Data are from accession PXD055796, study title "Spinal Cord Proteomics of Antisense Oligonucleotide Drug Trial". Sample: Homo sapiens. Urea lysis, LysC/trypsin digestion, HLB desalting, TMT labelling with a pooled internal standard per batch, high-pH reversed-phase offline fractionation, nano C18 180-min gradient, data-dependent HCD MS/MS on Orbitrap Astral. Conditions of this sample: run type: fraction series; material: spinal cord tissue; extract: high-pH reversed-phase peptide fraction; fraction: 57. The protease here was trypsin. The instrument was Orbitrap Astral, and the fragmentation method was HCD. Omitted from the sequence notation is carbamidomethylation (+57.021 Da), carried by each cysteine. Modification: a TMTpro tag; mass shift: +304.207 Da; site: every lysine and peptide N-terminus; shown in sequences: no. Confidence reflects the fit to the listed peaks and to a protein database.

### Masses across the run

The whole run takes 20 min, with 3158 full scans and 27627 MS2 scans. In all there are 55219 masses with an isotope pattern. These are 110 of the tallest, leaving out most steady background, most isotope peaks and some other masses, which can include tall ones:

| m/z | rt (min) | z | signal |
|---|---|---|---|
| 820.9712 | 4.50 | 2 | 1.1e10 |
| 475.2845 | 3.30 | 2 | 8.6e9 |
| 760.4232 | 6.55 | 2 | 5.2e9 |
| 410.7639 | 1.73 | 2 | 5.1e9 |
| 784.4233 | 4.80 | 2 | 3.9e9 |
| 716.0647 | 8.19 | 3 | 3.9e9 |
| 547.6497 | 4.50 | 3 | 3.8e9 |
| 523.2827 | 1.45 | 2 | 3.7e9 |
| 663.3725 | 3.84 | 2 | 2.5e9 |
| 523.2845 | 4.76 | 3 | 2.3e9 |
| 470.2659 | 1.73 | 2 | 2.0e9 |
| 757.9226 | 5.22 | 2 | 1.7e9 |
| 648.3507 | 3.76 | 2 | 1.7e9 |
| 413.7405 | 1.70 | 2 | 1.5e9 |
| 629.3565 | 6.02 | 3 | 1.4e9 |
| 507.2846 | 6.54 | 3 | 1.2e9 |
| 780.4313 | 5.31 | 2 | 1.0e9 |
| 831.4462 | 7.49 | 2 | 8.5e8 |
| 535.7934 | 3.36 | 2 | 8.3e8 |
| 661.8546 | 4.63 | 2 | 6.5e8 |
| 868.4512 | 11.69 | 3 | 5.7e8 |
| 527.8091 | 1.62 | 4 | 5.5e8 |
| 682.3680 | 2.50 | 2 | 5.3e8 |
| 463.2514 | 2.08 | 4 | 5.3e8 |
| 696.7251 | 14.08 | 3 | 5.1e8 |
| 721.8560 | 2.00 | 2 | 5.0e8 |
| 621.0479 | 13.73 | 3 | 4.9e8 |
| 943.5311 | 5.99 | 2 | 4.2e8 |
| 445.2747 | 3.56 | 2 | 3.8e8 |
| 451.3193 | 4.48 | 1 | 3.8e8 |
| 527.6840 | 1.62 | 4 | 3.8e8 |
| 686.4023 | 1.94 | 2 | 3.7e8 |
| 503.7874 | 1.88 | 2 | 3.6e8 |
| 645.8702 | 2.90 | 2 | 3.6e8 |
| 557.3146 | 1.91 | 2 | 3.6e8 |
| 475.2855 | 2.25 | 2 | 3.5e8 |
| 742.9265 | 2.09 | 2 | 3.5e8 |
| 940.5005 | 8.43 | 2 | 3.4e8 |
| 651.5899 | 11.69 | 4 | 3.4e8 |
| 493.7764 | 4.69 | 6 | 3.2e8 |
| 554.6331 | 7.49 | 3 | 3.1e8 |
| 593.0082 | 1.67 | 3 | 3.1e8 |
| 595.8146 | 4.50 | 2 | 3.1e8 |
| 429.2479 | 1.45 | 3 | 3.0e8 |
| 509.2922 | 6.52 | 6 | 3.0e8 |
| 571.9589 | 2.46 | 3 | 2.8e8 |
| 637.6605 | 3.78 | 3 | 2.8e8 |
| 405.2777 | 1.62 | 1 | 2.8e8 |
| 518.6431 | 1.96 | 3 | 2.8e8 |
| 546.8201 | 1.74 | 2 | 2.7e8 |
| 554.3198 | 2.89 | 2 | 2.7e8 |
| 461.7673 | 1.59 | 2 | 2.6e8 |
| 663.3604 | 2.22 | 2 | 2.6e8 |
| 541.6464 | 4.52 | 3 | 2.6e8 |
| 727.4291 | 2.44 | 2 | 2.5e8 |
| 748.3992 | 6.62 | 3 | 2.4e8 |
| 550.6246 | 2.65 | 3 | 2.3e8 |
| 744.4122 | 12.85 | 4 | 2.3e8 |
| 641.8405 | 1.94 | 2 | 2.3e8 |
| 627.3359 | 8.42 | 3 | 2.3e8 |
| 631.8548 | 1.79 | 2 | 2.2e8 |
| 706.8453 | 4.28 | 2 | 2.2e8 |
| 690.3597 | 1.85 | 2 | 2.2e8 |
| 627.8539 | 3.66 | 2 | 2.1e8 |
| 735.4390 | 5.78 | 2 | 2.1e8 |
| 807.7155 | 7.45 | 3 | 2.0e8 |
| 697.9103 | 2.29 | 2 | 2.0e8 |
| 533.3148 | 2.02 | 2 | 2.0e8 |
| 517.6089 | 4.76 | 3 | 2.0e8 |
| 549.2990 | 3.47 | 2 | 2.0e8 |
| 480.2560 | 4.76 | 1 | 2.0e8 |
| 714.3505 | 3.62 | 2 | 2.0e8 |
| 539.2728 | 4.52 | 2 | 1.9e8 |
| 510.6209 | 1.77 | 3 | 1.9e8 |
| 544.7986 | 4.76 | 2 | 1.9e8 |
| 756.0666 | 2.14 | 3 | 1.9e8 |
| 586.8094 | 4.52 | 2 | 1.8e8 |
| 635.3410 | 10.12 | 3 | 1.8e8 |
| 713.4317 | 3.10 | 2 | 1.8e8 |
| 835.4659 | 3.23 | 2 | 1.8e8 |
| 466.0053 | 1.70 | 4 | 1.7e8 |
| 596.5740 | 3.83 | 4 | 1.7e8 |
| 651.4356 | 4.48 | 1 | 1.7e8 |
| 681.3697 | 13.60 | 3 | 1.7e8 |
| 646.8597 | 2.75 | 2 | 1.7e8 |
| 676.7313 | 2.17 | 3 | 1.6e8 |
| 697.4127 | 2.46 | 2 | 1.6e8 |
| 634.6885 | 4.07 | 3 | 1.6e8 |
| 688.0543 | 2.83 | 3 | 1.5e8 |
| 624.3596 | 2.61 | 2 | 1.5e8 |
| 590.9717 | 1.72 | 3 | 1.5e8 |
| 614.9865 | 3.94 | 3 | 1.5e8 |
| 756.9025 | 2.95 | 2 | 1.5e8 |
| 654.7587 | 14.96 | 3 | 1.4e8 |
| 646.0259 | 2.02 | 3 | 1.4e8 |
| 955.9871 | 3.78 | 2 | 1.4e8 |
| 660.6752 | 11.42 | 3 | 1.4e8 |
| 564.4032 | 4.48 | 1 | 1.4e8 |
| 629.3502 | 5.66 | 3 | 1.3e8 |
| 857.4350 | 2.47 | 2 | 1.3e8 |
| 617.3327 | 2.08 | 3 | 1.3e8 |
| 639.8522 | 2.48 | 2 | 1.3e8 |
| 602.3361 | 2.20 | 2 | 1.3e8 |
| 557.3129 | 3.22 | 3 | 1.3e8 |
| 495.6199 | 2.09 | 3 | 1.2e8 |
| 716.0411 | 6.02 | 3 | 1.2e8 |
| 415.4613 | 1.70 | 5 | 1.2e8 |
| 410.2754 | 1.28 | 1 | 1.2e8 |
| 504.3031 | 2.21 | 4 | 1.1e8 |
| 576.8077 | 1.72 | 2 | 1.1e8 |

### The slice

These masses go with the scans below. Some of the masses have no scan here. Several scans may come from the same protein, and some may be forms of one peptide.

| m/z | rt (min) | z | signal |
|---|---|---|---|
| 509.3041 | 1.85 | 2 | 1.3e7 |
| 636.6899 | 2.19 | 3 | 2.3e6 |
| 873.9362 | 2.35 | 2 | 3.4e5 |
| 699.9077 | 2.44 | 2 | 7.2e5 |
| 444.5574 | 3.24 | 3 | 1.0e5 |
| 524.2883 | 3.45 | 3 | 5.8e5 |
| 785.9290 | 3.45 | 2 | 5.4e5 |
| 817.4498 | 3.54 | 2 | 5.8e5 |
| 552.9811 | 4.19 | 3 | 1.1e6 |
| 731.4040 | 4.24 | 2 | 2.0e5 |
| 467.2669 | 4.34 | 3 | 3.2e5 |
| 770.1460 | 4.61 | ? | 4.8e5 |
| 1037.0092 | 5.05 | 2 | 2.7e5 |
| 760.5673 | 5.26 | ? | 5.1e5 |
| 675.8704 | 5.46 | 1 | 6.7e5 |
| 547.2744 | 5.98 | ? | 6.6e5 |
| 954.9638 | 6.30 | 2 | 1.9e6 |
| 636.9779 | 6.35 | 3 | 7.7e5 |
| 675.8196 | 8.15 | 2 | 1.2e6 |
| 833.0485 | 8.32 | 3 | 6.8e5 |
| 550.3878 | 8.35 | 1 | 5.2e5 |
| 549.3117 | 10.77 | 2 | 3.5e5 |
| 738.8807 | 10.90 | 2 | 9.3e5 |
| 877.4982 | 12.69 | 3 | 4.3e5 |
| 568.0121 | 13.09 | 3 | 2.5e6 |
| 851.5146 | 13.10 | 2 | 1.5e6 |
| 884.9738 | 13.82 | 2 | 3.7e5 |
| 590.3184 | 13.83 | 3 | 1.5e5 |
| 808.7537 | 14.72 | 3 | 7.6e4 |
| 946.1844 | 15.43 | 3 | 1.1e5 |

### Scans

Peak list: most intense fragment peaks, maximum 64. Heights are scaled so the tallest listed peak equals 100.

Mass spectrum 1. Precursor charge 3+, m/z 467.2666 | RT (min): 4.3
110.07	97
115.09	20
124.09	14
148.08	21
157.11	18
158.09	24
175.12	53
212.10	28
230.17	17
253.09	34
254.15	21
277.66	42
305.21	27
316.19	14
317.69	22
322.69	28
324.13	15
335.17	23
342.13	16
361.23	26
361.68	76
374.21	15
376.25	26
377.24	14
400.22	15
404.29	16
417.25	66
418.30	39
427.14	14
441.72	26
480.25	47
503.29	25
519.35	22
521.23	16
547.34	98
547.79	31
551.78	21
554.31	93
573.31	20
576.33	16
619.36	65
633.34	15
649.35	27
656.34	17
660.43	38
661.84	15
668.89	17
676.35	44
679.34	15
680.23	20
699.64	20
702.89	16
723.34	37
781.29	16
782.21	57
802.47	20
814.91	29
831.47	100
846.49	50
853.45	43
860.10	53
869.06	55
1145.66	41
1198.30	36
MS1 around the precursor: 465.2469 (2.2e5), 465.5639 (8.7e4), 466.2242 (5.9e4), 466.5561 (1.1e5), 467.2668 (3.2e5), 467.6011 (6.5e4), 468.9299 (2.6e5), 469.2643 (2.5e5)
Peptide: LELADHIER (99%)
Ion assignments: 110.07 imm H | 157.11 y1-H2O | 158.09 y1-NH3 | 175.12 y1 | 277.66 y4^2 | 305.21 tag ion | 324.13 int. ADH | 335.17 y5^2 | 361.68 y6-H2O^2 | 400.22 y3-NH3 | 417.25 y3 | 418.30 b1 | 519.35 a2 | 547.34 b2 | 660.43 b3 | 723.34 y6-NH3 | 846.49 b5 | 853.45 y7

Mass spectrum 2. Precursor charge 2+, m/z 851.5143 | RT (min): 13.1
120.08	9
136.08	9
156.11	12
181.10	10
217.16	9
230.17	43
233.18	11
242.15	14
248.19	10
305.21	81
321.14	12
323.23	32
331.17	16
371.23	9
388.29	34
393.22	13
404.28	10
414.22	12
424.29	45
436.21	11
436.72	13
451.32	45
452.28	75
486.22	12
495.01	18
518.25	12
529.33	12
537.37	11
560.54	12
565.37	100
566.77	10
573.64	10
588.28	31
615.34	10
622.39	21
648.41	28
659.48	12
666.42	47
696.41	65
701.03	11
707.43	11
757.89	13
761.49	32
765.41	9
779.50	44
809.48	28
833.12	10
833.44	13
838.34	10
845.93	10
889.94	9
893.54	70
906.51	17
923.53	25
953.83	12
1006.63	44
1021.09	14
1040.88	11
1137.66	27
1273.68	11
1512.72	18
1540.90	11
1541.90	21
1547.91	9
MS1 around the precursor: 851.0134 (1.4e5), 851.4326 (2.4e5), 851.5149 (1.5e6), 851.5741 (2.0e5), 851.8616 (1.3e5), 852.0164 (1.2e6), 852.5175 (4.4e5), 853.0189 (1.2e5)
Peptide: FLTINIMNK (99%)
Ion assignments: 120.08 imm F | 305.21 tag ion | 424.29 a1 | 451.32 y1 | 452.28 b1 | 537.37 a2 | 565.37 b2 | 648.41 b3-H2O | 666.42 b3 | 696.41 y3 | 761.49 b4-H2O | 779.50 b4 | 809.48 y4 | 893.54 b5 | 906.51 y5-NH3 | 923.53 y5 | 1006.63 b6 | 1137.66 b7

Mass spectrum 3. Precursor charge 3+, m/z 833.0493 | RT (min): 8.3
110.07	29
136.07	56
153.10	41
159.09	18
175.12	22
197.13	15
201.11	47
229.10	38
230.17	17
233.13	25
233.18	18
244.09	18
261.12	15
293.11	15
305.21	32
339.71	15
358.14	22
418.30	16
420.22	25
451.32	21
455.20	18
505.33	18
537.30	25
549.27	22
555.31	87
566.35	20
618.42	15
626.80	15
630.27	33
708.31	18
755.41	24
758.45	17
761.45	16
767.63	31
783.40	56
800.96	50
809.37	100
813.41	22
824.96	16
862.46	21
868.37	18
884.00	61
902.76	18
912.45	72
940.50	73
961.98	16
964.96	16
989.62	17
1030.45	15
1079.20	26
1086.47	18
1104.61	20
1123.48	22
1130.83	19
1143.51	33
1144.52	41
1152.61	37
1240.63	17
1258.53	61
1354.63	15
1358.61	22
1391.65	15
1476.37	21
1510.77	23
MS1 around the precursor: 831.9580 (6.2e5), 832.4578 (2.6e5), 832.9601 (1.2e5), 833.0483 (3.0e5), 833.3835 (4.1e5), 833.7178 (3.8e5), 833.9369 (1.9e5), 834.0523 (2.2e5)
Peptide: SYPMEPMVN[Deamidated]GGGYPYESASR (99%)
Ion assignments: 136.07 imm Y | 175.12 y1 | 305.21 tag ion | 358.14 int. PME | 420.22 y4 | 455.20 int. PMEP | 537.30 b2-H2O | 549.27 y5 | 555.31 b2 | 755.41 a4 | 783.40 b4 | 809.37 y7 | 912.45 b5 | 1086.47 y10 | 1143.51 y11 | 1144.52 y11 iso1 | 1258.53 y12 | 1354.63 b9

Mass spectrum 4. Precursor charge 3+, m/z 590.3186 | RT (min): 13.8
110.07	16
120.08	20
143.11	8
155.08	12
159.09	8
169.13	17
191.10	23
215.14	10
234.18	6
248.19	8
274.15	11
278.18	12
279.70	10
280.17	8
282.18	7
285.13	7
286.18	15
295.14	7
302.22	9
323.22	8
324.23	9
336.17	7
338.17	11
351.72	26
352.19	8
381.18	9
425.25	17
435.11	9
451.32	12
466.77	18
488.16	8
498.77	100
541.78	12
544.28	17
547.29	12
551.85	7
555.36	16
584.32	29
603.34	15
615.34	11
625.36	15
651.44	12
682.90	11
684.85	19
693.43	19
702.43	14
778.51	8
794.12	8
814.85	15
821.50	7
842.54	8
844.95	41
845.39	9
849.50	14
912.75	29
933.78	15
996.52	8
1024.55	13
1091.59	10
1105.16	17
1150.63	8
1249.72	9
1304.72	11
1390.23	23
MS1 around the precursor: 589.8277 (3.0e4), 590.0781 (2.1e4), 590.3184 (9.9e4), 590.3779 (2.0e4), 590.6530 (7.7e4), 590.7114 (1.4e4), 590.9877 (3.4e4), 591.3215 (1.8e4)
Peptide: LHFFM[Oxidation]PGFAPLTA (98%)
Ion assignments: 110.07 imm H | 120.08 imm F | 191.10 y2 | 278.18 b2^2 | 282.18 int. APL | 286.18 y3-H2O | 351.72 b3^2 | 425.25 b4^2 | 498.77 b5^2 | 547.29 b6^2 | 555.36 b2 | 584.32 prec-H2O^3 | 684.85 b9^2 | 702.43 b3 | 821.50 a4 | 849.50 b4 | 996.52 b5

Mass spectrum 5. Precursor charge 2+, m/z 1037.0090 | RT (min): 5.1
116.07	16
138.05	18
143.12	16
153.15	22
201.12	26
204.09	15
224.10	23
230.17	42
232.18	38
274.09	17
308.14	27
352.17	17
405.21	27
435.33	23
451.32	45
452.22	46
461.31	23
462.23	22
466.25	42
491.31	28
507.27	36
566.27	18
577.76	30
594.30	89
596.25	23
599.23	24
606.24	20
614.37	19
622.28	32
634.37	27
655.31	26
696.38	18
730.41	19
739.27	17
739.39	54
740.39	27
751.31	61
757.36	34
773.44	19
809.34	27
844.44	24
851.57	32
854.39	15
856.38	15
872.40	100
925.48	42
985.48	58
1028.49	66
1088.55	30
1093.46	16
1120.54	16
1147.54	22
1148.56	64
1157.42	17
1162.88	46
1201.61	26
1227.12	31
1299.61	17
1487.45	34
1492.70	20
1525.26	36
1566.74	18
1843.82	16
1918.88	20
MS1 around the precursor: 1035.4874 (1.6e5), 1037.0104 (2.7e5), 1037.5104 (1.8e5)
Peptide: SDSYDIYNACEK (99%)
Ion assignments: 451.32 y1 | 507.27 b2 | 594.30 b3 | 740.39 y3 | 757.36 b4 | 854.39 b5-H2O | 872.40 b5 | 925.48 y5 | 985.48 b6 | 1028.49 prec-NH3^2 | 1088.55 y6 | 1120.54 a7 | 1148.56 b7 | 1201.61 y7 | 1299.61 y8-NH3 | 1566.74 y10

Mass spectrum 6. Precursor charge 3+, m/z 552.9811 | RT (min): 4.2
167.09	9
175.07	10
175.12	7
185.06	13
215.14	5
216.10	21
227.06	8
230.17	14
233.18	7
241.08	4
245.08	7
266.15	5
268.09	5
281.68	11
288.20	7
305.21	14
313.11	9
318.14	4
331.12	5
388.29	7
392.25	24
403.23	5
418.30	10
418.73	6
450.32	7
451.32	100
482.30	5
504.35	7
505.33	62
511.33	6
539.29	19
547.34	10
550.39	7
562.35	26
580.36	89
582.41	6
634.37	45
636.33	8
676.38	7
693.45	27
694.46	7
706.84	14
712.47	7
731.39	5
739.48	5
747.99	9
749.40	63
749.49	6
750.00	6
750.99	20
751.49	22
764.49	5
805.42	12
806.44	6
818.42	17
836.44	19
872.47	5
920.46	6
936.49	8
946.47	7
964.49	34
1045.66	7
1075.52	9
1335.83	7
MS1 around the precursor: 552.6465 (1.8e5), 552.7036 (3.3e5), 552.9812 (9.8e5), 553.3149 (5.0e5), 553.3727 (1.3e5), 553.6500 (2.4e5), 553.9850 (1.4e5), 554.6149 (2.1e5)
Peptide: SLEDSQIEK (99%)
Ion assignments: 216.10 int. SQ | 227.06 int. ED-H2O | 245.08 int. ED | 281.68 y2-H2O^2 | 305.21 tag ion | 313.11 int. DSQ-H2O | 331.12 int. DSQ | 392.25 b1 | 451.32 y1 | 505.33 b2 | 562.35 y2-H2O | 580.36 y2 | 634.37 b3 | 693.45 y3 | 731.39 b4-H2O | 749.40 b4 | 818.42 b5-H2O | 836.44 b5 | 936.49 a6 | 946.47 b6-H2O | 964.49 b6

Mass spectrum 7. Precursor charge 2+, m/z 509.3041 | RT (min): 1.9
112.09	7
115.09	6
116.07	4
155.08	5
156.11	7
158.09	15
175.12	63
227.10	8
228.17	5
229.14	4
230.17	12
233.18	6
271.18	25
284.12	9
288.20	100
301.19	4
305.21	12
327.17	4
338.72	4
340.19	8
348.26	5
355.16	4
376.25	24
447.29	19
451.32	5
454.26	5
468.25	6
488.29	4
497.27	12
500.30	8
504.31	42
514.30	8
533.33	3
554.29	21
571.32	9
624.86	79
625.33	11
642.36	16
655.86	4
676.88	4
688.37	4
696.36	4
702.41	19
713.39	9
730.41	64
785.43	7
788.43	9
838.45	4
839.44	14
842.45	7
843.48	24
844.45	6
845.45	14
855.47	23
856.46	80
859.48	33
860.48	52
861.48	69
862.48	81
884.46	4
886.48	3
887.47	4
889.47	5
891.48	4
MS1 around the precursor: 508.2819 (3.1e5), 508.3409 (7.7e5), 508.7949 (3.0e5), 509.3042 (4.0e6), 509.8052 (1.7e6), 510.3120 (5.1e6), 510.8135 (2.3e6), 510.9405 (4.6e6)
Peptide: AAGPELR (90%)
Ion assignments: 112.09 imm R-NH3 | 155.08 int. GP | 158.09 y1-NH3 | 175.12 y1 | 227.10 int. PE | 271.18 y2-NH3 | 284.12 int. GPE | 288.20 y2 | 305.21 tag ion | 340.19 int. PEL | 348.26 a1 | 355.16 int. AGPE | 376.25 b1 | 447.29 b2 | 497.27 y4-NH3 | 500.30 prec-H2O^2 | 504.31 b3 | 514.30 y4 | 554.29 y5-NH3 | 571.32 y5 | 625.33 y6-NH3 | 642.36 y6 | 702.41 a5 | 730.41 b5 | 843.48 b6

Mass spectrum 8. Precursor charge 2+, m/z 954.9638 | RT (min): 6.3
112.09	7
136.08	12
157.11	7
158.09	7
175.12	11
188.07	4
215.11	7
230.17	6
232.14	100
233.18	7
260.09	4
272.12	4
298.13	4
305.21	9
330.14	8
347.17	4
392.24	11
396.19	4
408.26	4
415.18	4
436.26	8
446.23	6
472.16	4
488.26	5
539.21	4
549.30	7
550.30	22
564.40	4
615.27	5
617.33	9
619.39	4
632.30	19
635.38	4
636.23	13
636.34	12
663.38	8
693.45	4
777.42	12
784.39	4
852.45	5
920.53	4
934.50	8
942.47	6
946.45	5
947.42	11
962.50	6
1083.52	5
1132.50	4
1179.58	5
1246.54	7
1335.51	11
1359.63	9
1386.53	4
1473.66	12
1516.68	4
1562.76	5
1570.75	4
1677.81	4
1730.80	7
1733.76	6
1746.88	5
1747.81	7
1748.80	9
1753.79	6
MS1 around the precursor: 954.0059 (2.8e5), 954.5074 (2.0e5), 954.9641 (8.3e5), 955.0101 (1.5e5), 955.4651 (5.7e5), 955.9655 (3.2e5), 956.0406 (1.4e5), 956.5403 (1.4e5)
Peptide: MNINGQWEGEVN[Deamidated]GR (99%)
Ion assignments: 112.09 imm R-NH3 | 157.11 y1-H2O | 158.09 y1-NH3 | 175.12 y1 | 215.11 y2-NH3 | 232.14 y2 | 272.12 int. VN[Deamidated]G | 305.21 tag ion | 330.14 y3-NH3 | 347.17 y3 | 408.26 a1 | 415.18 int. EGEV | 436.26 b1 | 446.23 y4 | 550.30 b2 | 615.27 y6-NH3 | 632.30 y6 | 635.38 a3 | 663.38 b3 | 777.42 b4 | 946.45 prec-NH3^2 | 947.42 y8 | 962.50 b6 | 1132.50 y10 | 1246.54 y11 | 1359.63 y12 | 1473.66 y13 | 1562.76 b11 | 1677.81 b12

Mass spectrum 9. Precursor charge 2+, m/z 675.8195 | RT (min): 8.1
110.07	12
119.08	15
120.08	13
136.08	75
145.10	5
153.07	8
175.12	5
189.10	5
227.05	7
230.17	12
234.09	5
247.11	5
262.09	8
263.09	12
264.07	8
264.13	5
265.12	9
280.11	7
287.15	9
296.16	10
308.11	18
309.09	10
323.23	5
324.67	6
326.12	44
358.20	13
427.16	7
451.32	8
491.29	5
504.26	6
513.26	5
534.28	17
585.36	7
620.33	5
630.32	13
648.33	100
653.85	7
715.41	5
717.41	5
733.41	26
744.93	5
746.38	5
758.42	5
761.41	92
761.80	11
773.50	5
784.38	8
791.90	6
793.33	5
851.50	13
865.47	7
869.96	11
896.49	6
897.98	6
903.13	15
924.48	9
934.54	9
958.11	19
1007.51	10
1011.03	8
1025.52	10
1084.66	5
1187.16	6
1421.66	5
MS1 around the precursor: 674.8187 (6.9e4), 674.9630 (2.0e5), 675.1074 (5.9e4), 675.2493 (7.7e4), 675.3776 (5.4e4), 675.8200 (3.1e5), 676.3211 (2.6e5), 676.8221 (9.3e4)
Peptide: NDGGIYTCF (98%)
Ion assignments: 120.08 imm F | 136.08 imm Y | 234.09 int. TC-CO | 247.11 int. YT-H2O | 262.09 int. TC | 265.12 int. YT | 308.11 y2-H2O | 326.12 y2 | 427.16 y3 | 534.28 b2 | 620.33 a4 | 630.32 b4-H2O | 648.33 b4 | 733.41 a5 | 761.41 b5 | 924.48 b6 | 1007.51 b7-H2O | 1025.52 b7

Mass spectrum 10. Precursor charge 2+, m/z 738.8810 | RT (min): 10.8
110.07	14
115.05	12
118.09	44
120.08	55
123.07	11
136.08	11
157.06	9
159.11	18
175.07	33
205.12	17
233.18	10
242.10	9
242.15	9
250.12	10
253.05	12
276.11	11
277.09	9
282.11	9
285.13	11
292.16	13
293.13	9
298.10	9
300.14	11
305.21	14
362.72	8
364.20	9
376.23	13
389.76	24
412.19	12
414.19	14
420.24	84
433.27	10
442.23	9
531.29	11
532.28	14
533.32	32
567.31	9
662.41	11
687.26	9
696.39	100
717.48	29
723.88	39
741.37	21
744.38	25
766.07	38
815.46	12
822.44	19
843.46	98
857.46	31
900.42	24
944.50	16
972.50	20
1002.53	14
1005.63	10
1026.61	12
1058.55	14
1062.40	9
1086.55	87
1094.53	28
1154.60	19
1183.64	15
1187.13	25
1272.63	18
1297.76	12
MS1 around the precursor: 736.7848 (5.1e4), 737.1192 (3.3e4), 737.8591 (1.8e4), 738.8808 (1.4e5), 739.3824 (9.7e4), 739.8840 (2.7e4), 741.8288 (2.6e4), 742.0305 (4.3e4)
Peptide: DLYFEGGVSSV (99%)
Ion assignments: 115.05 int. GG | 118.09 y1 | 120.08 imm F | 136.08 imm Y | 205.12 y2 | 305.21 tag ion | 420.24 b1 | 533.32 b2 | 696.39 b3 | 815.46 a4 | 843.46 b4 | 944.50 a5 | 972.50 b5 | 1058.55 a7 | 1086.55 b7 | 1272.63 b9

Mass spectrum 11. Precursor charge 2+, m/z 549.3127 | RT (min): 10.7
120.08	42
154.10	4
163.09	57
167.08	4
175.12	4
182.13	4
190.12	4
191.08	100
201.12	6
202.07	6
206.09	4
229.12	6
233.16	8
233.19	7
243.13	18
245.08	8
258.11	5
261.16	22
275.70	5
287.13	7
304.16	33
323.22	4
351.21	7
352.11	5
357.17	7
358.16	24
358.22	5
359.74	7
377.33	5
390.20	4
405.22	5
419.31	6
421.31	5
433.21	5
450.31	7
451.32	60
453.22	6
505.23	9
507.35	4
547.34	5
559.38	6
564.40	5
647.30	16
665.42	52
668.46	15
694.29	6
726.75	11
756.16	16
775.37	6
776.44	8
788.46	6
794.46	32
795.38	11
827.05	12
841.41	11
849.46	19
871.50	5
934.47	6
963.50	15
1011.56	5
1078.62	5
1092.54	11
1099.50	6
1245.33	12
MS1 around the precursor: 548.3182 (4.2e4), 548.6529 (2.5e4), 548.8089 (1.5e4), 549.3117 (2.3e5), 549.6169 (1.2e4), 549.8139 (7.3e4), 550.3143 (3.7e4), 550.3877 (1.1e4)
Peptide: no peptide assigned

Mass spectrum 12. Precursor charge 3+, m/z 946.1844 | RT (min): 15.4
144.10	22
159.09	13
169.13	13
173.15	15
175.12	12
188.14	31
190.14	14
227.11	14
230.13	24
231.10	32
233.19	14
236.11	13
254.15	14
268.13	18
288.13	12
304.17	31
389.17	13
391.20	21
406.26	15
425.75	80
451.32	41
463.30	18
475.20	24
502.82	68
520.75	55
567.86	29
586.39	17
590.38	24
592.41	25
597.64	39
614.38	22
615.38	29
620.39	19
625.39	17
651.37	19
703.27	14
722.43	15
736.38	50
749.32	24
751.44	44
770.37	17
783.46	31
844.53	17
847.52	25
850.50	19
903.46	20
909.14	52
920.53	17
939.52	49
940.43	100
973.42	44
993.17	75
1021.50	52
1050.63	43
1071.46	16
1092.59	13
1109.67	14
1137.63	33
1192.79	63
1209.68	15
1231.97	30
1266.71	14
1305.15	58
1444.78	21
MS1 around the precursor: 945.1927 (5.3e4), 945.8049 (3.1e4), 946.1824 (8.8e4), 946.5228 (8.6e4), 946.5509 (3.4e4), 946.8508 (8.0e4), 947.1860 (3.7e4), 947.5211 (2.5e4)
Peptide: TLTMVSLGCGFVGPVVGGWYK (90%)
Ion assignments: 159.09 imm W | 406.26 b1 | 451.32 y1 | 592.41 a3 | 614.38 y2 | 620.39 b3 | 751.44 b4 | 850.50 b5 | 1050.63 b7 | 1209.68 y8 | 1266.71 y9

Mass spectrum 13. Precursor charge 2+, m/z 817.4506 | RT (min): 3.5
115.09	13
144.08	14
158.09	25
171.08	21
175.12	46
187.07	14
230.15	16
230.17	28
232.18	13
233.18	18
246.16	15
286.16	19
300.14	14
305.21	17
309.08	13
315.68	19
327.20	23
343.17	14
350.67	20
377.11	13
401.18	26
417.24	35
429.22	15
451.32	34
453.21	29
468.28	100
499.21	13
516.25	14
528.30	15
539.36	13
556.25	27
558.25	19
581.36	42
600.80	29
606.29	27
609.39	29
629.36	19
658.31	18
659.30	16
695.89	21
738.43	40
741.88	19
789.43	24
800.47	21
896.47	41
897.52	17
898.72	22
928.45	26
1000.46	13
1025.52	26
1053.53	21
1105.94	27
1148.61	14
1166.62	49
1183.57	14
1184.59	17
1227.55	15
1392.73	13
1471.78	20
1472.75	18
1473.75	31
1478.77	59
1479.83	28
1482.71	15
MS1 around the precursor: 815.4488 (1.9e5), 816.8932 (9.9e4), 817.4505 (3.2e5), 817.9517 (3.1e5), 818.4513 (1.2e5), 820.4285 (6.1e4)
Peptide: YIGEEESAK (98%)
Ion assignments: 305.21 tag ion | 451.32 y1 | 468.28 b1 | 581.36 b2 | 609.39 y3 | 738.43 y4 | 896.47 b5 | 1025.52 b6 | 1053.53 y7 | 1148.61 y8-H2O | 1166.62 y8 | 1183.57 b8 | 1184.59 b8 iso1

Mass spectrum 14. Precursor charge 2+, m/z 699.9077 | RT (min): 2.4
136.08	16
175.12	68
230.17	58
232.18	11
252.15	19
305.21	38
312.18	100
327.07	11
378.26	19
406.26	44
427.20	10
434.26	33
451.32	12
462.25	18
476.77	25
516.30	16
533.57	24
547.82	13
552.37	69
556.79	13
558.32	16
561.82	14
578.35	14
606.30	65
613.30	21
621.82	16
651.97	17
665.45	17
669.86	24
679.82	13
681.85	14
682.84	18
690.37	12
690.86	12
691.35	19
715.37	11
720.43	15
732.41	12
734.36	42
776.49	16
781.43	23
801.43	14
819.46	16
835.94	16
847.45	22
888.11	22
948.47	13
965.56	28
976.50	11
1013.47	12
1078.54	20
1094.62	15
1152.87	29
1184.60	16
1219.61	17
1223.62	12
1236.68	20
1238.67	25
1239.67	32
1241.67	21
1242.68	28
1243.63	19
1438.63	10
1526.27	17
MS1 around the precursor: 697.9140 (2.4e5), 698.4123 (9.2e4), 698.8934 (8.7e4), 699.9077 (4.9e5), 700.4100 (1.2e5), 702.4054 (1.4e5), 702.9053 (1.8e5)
Peptide: EGDQLTK (90%)
Ion assignments: 305.21 tag ion | 406.26 a1 | 434.26 b1 | 451.32 y1 | 552.37 y2 | 606.30 b3 | 665.45 y3 | 734.36 b4 | 776.49 y4-NH3 | 819.46 a5 | 847.45 b5 | 965.56 y6

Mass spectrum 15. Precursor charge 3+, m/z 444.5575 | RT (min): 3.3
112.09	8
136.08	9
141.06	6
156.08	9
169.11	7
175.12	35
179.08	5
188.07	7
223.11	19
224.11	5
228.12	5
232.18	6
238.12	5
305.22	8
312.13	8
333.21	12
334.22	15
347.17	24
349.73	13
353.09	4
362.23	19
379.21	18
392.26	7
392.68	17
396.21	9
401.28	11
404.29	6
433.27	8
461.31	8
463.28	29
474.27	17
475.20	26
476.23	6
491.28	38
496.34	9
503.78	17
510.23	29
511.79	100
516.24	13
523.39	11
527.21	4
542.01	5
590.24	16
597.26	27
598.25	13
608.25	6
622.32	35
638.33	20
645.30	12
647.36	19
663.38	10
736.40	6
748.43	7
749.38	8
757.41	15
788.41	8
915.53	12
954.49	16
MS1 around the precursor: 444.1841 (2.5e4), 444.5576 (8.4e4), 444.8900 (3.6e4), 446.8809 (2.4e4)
Peptide: GEMLSYGDR (99%)
Ion assignments: 112.09 imm R-NH3 | 136.08 imm Y | 175.12 y1 | 305.22 tag ion | 347.17 y3 | 362.23 b1 | 463.28 a2 | 491.28 b2 | 510.23 y4 | 597.26 y5 | 622.32 b3

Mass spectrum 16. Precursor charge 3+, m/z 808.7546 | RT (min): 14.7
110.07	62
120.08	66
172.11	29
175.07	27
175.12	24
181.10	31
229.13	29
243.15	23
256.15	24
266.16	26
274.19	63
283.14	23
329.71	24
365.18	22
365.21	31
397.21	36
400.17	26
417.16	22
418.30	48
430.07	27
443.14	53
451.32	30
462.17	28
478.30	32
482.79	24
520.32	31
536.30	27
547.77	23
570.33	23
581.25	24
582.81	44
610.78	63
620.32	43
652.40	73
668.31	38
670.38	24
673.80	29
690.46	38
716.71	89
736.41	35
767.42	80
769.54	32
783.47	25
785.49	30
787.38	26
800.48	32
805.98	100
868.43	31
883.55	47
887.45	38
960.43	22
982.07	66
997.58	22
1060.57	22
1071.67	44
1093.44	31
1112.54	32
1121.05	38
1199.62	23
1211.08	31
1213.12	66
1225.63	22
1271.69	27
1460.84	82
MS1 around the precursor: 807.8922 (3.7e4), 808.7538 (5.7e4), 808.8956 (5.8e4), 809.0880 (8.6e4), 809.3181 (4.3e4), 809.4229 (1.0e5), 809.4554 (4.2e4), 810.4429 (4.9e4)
Peptide: ISFDTEDLSDDVIPLADVR (99%)
Ion assignments: 120.08 imm F | 175.12 y1 | 274.19 y2 | 397.21 int. PLAD | 417.16 int. SDDV | 418.30 b1 | 652.40 b3 | 670.38 y6 | 767.42 b4 | 783.47 y7 | 997.58 y9 | 1112.54 b7 | 1199.62 y11 | 1225.63 b8

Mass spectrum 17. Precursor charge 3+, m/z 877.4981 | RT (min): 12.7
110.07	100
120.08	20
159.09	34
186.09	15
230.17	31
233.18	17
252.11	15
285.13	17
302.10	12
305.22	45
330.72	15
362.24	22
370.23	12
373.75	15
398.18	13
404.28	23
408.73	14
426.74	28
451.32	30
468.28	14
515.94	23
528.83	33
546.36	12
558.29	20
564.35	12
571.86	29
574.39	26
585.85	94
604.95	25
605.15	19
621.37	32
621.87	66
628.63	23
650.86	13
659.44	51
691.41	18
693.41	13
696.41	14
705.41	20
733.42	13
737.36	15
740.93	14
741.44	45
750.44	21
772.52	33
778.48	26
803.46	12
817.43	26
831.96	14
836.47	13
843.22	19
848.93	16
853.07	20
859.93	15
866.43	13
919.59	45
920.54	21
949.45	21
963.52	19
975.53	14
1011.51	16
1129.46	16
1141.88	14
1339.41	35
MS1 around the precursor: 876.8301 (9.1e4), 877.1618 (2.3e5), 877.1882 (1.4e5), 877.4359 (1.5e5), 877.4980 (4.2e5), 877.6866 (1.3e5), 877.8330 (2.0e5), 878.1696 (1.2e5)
Peptide: QLLLFHNAVSAYFAGNQK via the M+1 peak (99%)
Ion assignments: 110.07 imm H | 120.08 imm F | 305.22 tag ion | 451.32 y1 | 528.83 b6^2 | 546.36 b2 | 585.85 b7^2 | 621.37 b8^2 | 621.87 b8^2 iso1 | 659.44 b3 | 705.41 b10-H2O^2 | 733.42 y4-NH3 | 740.93 b11-H2O^2 | 741.44 b11-H2O^2 iso1 | 750.44 y4 | 772.52 b4 | 919.59 b5

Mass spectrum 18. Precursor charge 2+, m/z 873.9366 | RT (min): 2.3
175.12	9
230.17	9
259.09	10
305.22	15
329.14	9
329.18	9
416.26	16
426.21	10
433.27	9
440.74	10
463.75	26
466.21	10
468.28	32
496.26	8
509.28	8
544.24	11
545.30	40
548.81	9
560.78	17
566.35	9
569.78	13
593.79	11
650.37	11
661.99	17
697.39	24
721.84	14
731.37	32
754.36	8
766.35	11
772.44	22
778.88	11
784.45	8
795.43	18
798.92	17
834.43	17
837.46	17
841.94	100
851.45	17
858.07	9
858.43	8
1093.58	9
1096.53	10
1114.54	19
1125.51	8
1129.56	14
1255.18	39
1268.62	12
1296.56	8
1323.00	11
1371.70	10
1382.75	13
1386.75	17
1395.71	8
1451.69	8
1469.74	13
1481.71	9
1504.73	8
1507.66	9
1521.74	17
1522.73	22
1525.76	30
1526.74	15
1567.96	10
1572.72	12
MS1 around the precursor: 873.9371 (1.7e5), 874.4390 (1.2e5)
Peptide: YTQQTM[Oxidation]EEALGR (90%)
Ion assignments: 175.12 y1 | 416.26 y4 | 468.28 b1 | 545.30 y5 | 697.39 b3 | 858.43 y8-CH4SO | 1114.54 y10-CH4SO

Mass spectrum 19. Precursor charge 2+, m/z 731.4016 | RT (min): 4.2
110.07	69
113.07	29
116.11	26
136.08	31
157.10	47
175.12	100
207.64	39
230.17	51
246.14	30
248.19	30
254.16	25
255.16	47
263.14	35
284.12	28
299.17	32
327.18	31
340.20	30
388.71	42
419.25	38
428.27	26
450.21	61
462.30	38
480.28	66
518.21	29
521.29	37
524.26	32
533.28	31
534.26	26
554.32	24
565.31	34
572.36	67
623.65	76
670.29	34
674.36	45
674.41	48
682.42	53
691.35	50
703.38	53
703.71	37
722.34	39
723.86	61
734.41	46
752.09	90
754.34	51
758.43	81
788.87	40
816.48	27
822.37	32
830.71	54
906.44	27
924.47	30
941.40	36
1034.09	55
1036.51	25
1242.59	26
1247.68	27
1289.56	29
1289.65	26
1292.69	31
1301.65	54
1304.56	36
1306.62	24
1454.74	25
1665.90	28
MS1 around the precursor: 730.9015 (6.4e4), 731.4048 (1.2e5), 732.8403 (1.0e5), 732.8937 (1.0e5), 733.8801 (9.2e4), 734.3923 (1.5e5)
Peptide: no confident match

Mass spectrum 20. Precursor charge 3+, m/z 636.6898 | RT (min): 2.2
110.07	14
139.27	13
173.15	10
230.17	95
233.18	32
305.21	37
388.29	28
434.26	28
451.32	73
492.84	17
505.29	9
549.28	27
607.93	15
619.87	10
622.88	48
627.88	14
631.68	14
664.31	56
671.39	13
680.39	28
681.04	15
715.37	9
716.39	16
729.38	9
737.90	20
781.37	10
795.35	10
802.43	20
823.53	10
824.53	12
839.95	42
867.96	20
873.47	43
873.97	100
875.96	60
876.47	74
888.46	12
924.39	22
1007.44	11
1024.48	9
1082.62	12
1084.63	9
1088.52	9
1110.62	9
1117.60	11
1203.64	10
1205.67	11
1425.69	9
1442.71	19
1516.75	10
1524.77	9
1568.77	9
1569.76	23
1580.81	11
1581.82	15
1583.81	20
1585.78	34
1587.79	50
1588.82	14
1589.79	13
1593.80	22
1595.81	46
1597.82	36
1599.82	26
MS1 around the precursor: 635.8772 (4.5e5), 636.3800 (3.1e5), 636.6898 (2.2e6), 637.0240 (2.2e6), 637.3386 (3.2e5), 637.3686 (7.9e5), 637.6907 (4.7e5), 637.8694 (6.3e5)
Peptide: EDDMETKK (99%)
Ion assignments: 305.21 tag ion | 434.26 b1 | 451.32 y1 | 492.84 y3^2 | 549.28 b2 | 622.88 y5^2 | 664.31 b3 | 671.39 y6-H2O^2 | 680.39 y6^2 | 729.38 b7^2 | 737.90 y7^2 | 795.35 b4 | 924.39 b5 | 1007.44 b6-H2O

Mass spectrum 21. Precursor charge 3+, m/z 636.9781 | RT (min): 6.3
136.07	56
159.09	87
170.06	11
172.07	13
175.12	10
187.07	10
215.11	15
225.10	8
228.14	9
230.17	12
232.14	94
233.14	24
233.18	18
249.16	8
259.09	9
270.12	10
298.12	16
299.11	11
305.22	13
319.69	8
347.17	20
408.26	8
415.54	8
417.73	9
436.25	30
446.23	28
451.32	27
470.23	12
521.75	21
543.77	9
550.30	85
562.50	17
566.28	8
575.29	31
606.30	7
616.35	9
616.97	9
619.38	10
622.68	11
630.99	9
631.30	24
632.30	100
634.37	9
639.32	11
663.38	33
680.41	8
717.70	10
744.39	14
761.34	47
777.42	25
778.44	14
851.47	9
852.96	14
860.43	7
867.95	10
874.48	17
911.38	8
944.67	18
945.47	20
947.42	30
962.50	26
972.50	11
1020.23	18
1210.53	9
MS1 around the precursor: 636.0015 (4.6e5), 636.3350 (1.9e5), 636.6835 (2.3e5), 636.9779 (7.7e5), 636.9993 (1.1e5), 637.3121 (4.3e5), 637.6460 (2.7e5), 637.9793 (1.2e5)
The same neutral mass as scan 8, at another charge and at about the same time. The peaks in common include that scan's b4, b6, y1, y2, y3, y4, y6 and y8.
Peptide: MNINGQWEGEVN[Deamidated]GR (99%)
Ion assignments: 159.09 imm W | 172.07 int. NG | 175.12 y1 | 187.07 int. EG | 215.11 y2-NH3 | 228.14 int. NI | 232.14 y2 | 347.17 y3 | 408.26 a1 | 436.25 b1 | 446.23 y4 | 550.30 b2 | 631.30 prec-NH3^3 | 632.30 y6 | 663.38 b3 | 761.34 y7 | 777.42 b4 | 945.47 b6-NH3 | 947.42 y8 | 962.50 b6

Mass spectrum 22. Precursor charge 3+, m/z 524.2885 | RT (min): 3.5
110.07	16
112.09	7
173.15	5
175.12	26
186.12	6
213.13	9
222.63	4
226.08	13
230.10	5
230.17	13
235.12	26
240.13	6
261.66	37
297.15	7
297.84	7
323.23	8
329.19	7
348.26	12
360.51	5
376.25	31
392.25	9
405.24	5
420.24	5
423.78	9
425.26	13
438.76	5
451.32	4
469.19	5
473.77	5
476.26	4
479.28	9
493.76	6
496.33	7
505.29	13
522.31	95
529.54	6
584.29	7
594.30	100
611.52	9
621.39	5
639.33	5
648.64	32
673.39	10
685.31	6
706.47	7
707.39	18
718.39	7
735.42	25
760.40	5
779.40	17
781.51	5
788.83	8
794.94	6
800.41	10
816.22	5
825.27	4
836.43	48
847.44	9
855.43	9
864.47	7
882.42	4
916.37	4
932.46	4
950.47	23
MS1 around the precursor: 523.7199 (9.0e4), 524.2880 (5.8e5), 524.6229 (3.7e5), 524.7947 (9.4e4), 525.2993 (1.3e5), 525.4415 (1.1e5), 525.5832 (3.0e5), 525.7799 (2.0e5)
Peptide: SSDLENVPHLR (99%)
Ion assignments: 110.07 imm H | 112.09 imm R-NH3 | 175.12 y1 | 213.13 y3^2 | 235.12 int. PH | 261.66 y4^2 | 392.25 b1 | 425.26 y3 | 479.28 b2 | 505.29 y4-NH3 | 522.31 y4 | 594.30 b3 | 621.39 y5 | 707.39 b4 | 718.39 y6-NH3 | 735.42 y6 | 836.43 b5 | 847.44 y7-NH3 | 864.47 y7 | 932.46 b6-H2O | 950.47 b6

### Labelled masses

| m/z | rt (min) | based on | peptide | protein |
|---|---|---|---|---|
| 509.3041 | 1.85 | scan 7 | AAGPELR | QNG1 |
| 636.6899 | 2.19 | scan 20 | EDDMETKK | PPME1 |
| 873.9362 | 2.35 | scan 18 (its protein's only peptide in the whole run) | YTQQTM[Oxidation]EEALGR | VWA5A (rests on one peptide) |
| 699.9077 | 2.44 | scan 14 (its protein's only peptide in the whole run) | EGDQLTK | ACOT11 (rests on one peptide) |
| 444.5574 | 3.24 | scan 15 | GEMLSYGDR | QNG1 |
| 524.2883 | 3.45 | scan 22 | SSDLENVPHLR | PRELP |
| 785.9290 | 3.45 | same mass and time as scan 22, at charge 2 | SSDLENVPHLR | PRELP |
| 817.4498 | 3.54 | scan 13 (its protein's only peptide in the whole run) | YIGEEESAK | CAMSAP1 (rests on one peptide) |
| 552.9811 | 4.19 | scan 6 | SLEDSQIEK | UQCRC1 |
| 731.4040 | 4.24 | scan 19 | unassigned | - |
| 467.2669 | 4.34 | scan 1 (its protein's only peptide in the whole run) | LELADHIER | PTPRD (rests on one peptide) |
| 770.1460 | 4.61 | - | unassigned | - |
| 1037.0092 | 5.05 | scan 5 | SDSYDIYNACEK | NAMPT |
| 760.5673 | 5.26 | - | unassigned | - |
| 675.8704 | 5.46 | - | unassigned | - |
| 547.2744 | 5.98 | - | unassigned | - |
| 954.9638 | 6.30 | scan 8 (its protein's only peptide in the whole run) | MNINGQWEGEVN[Deamidated]GR | CRKL (rests on one peptide) |
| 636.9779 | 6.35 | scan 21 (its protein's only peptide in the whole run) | MNINGQWEGEVN[Deamidated]GR | CRKL (rests on one peptide) |
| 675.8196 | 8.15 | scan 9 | NDGGIYTCF | CNTN1 |
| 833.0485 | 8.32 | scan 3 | SYPMEPMVN[Deamidated]GGGYPYESASR | TNS1 |
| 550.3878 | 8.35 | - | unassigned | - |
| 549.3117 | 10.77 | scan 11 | unassigned | - |
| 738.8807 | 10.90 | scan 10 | DLYFEGGVSSV | CAPZB |
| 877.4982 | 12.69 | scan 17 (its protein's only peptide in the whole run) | QLLLFHNAVSAYFAGNQK via the M+1 peak | ARFIP2 (rests on one peptide) |
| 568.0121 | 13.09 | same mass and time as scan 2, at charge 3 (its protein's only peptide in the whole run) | FLTINIMNK | PREPL (rests on one peptide) |
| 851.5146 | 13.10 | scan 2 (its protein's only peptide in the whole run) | FLTINIMNK | PREPL (rests on one peptide) |
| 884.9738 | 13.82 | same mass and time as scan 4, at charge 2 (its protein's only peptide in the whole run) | LHFFM[Oxidation]PGFAPLTA | TUBB3 (or a close relative) (rests on one peptide) |
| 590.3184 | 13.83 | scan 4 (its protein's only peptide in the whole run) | LHFFM[Oxidation]PGFAPLTA | TUBB3 (or a close relative) (rests on one peptide) |
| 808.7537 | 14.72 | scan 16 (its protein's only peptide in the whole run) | ISFDTEDLSDDVIPLADVR | LRP4 (rests on one peptide) |
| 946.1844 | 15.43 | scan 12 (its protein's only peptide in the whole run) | TLTMVSLGCGFVGPVVGGWYK | MPV17 (rests on one peptide) |

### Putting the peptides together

- Scans 7 and 15: 2 peptides of Queuosine 5'-phosphate N-glycosylase/hydrolase (QNG1, Q5T6V5). These scans cover residues 39-45 and 265-273 of its 341 residues.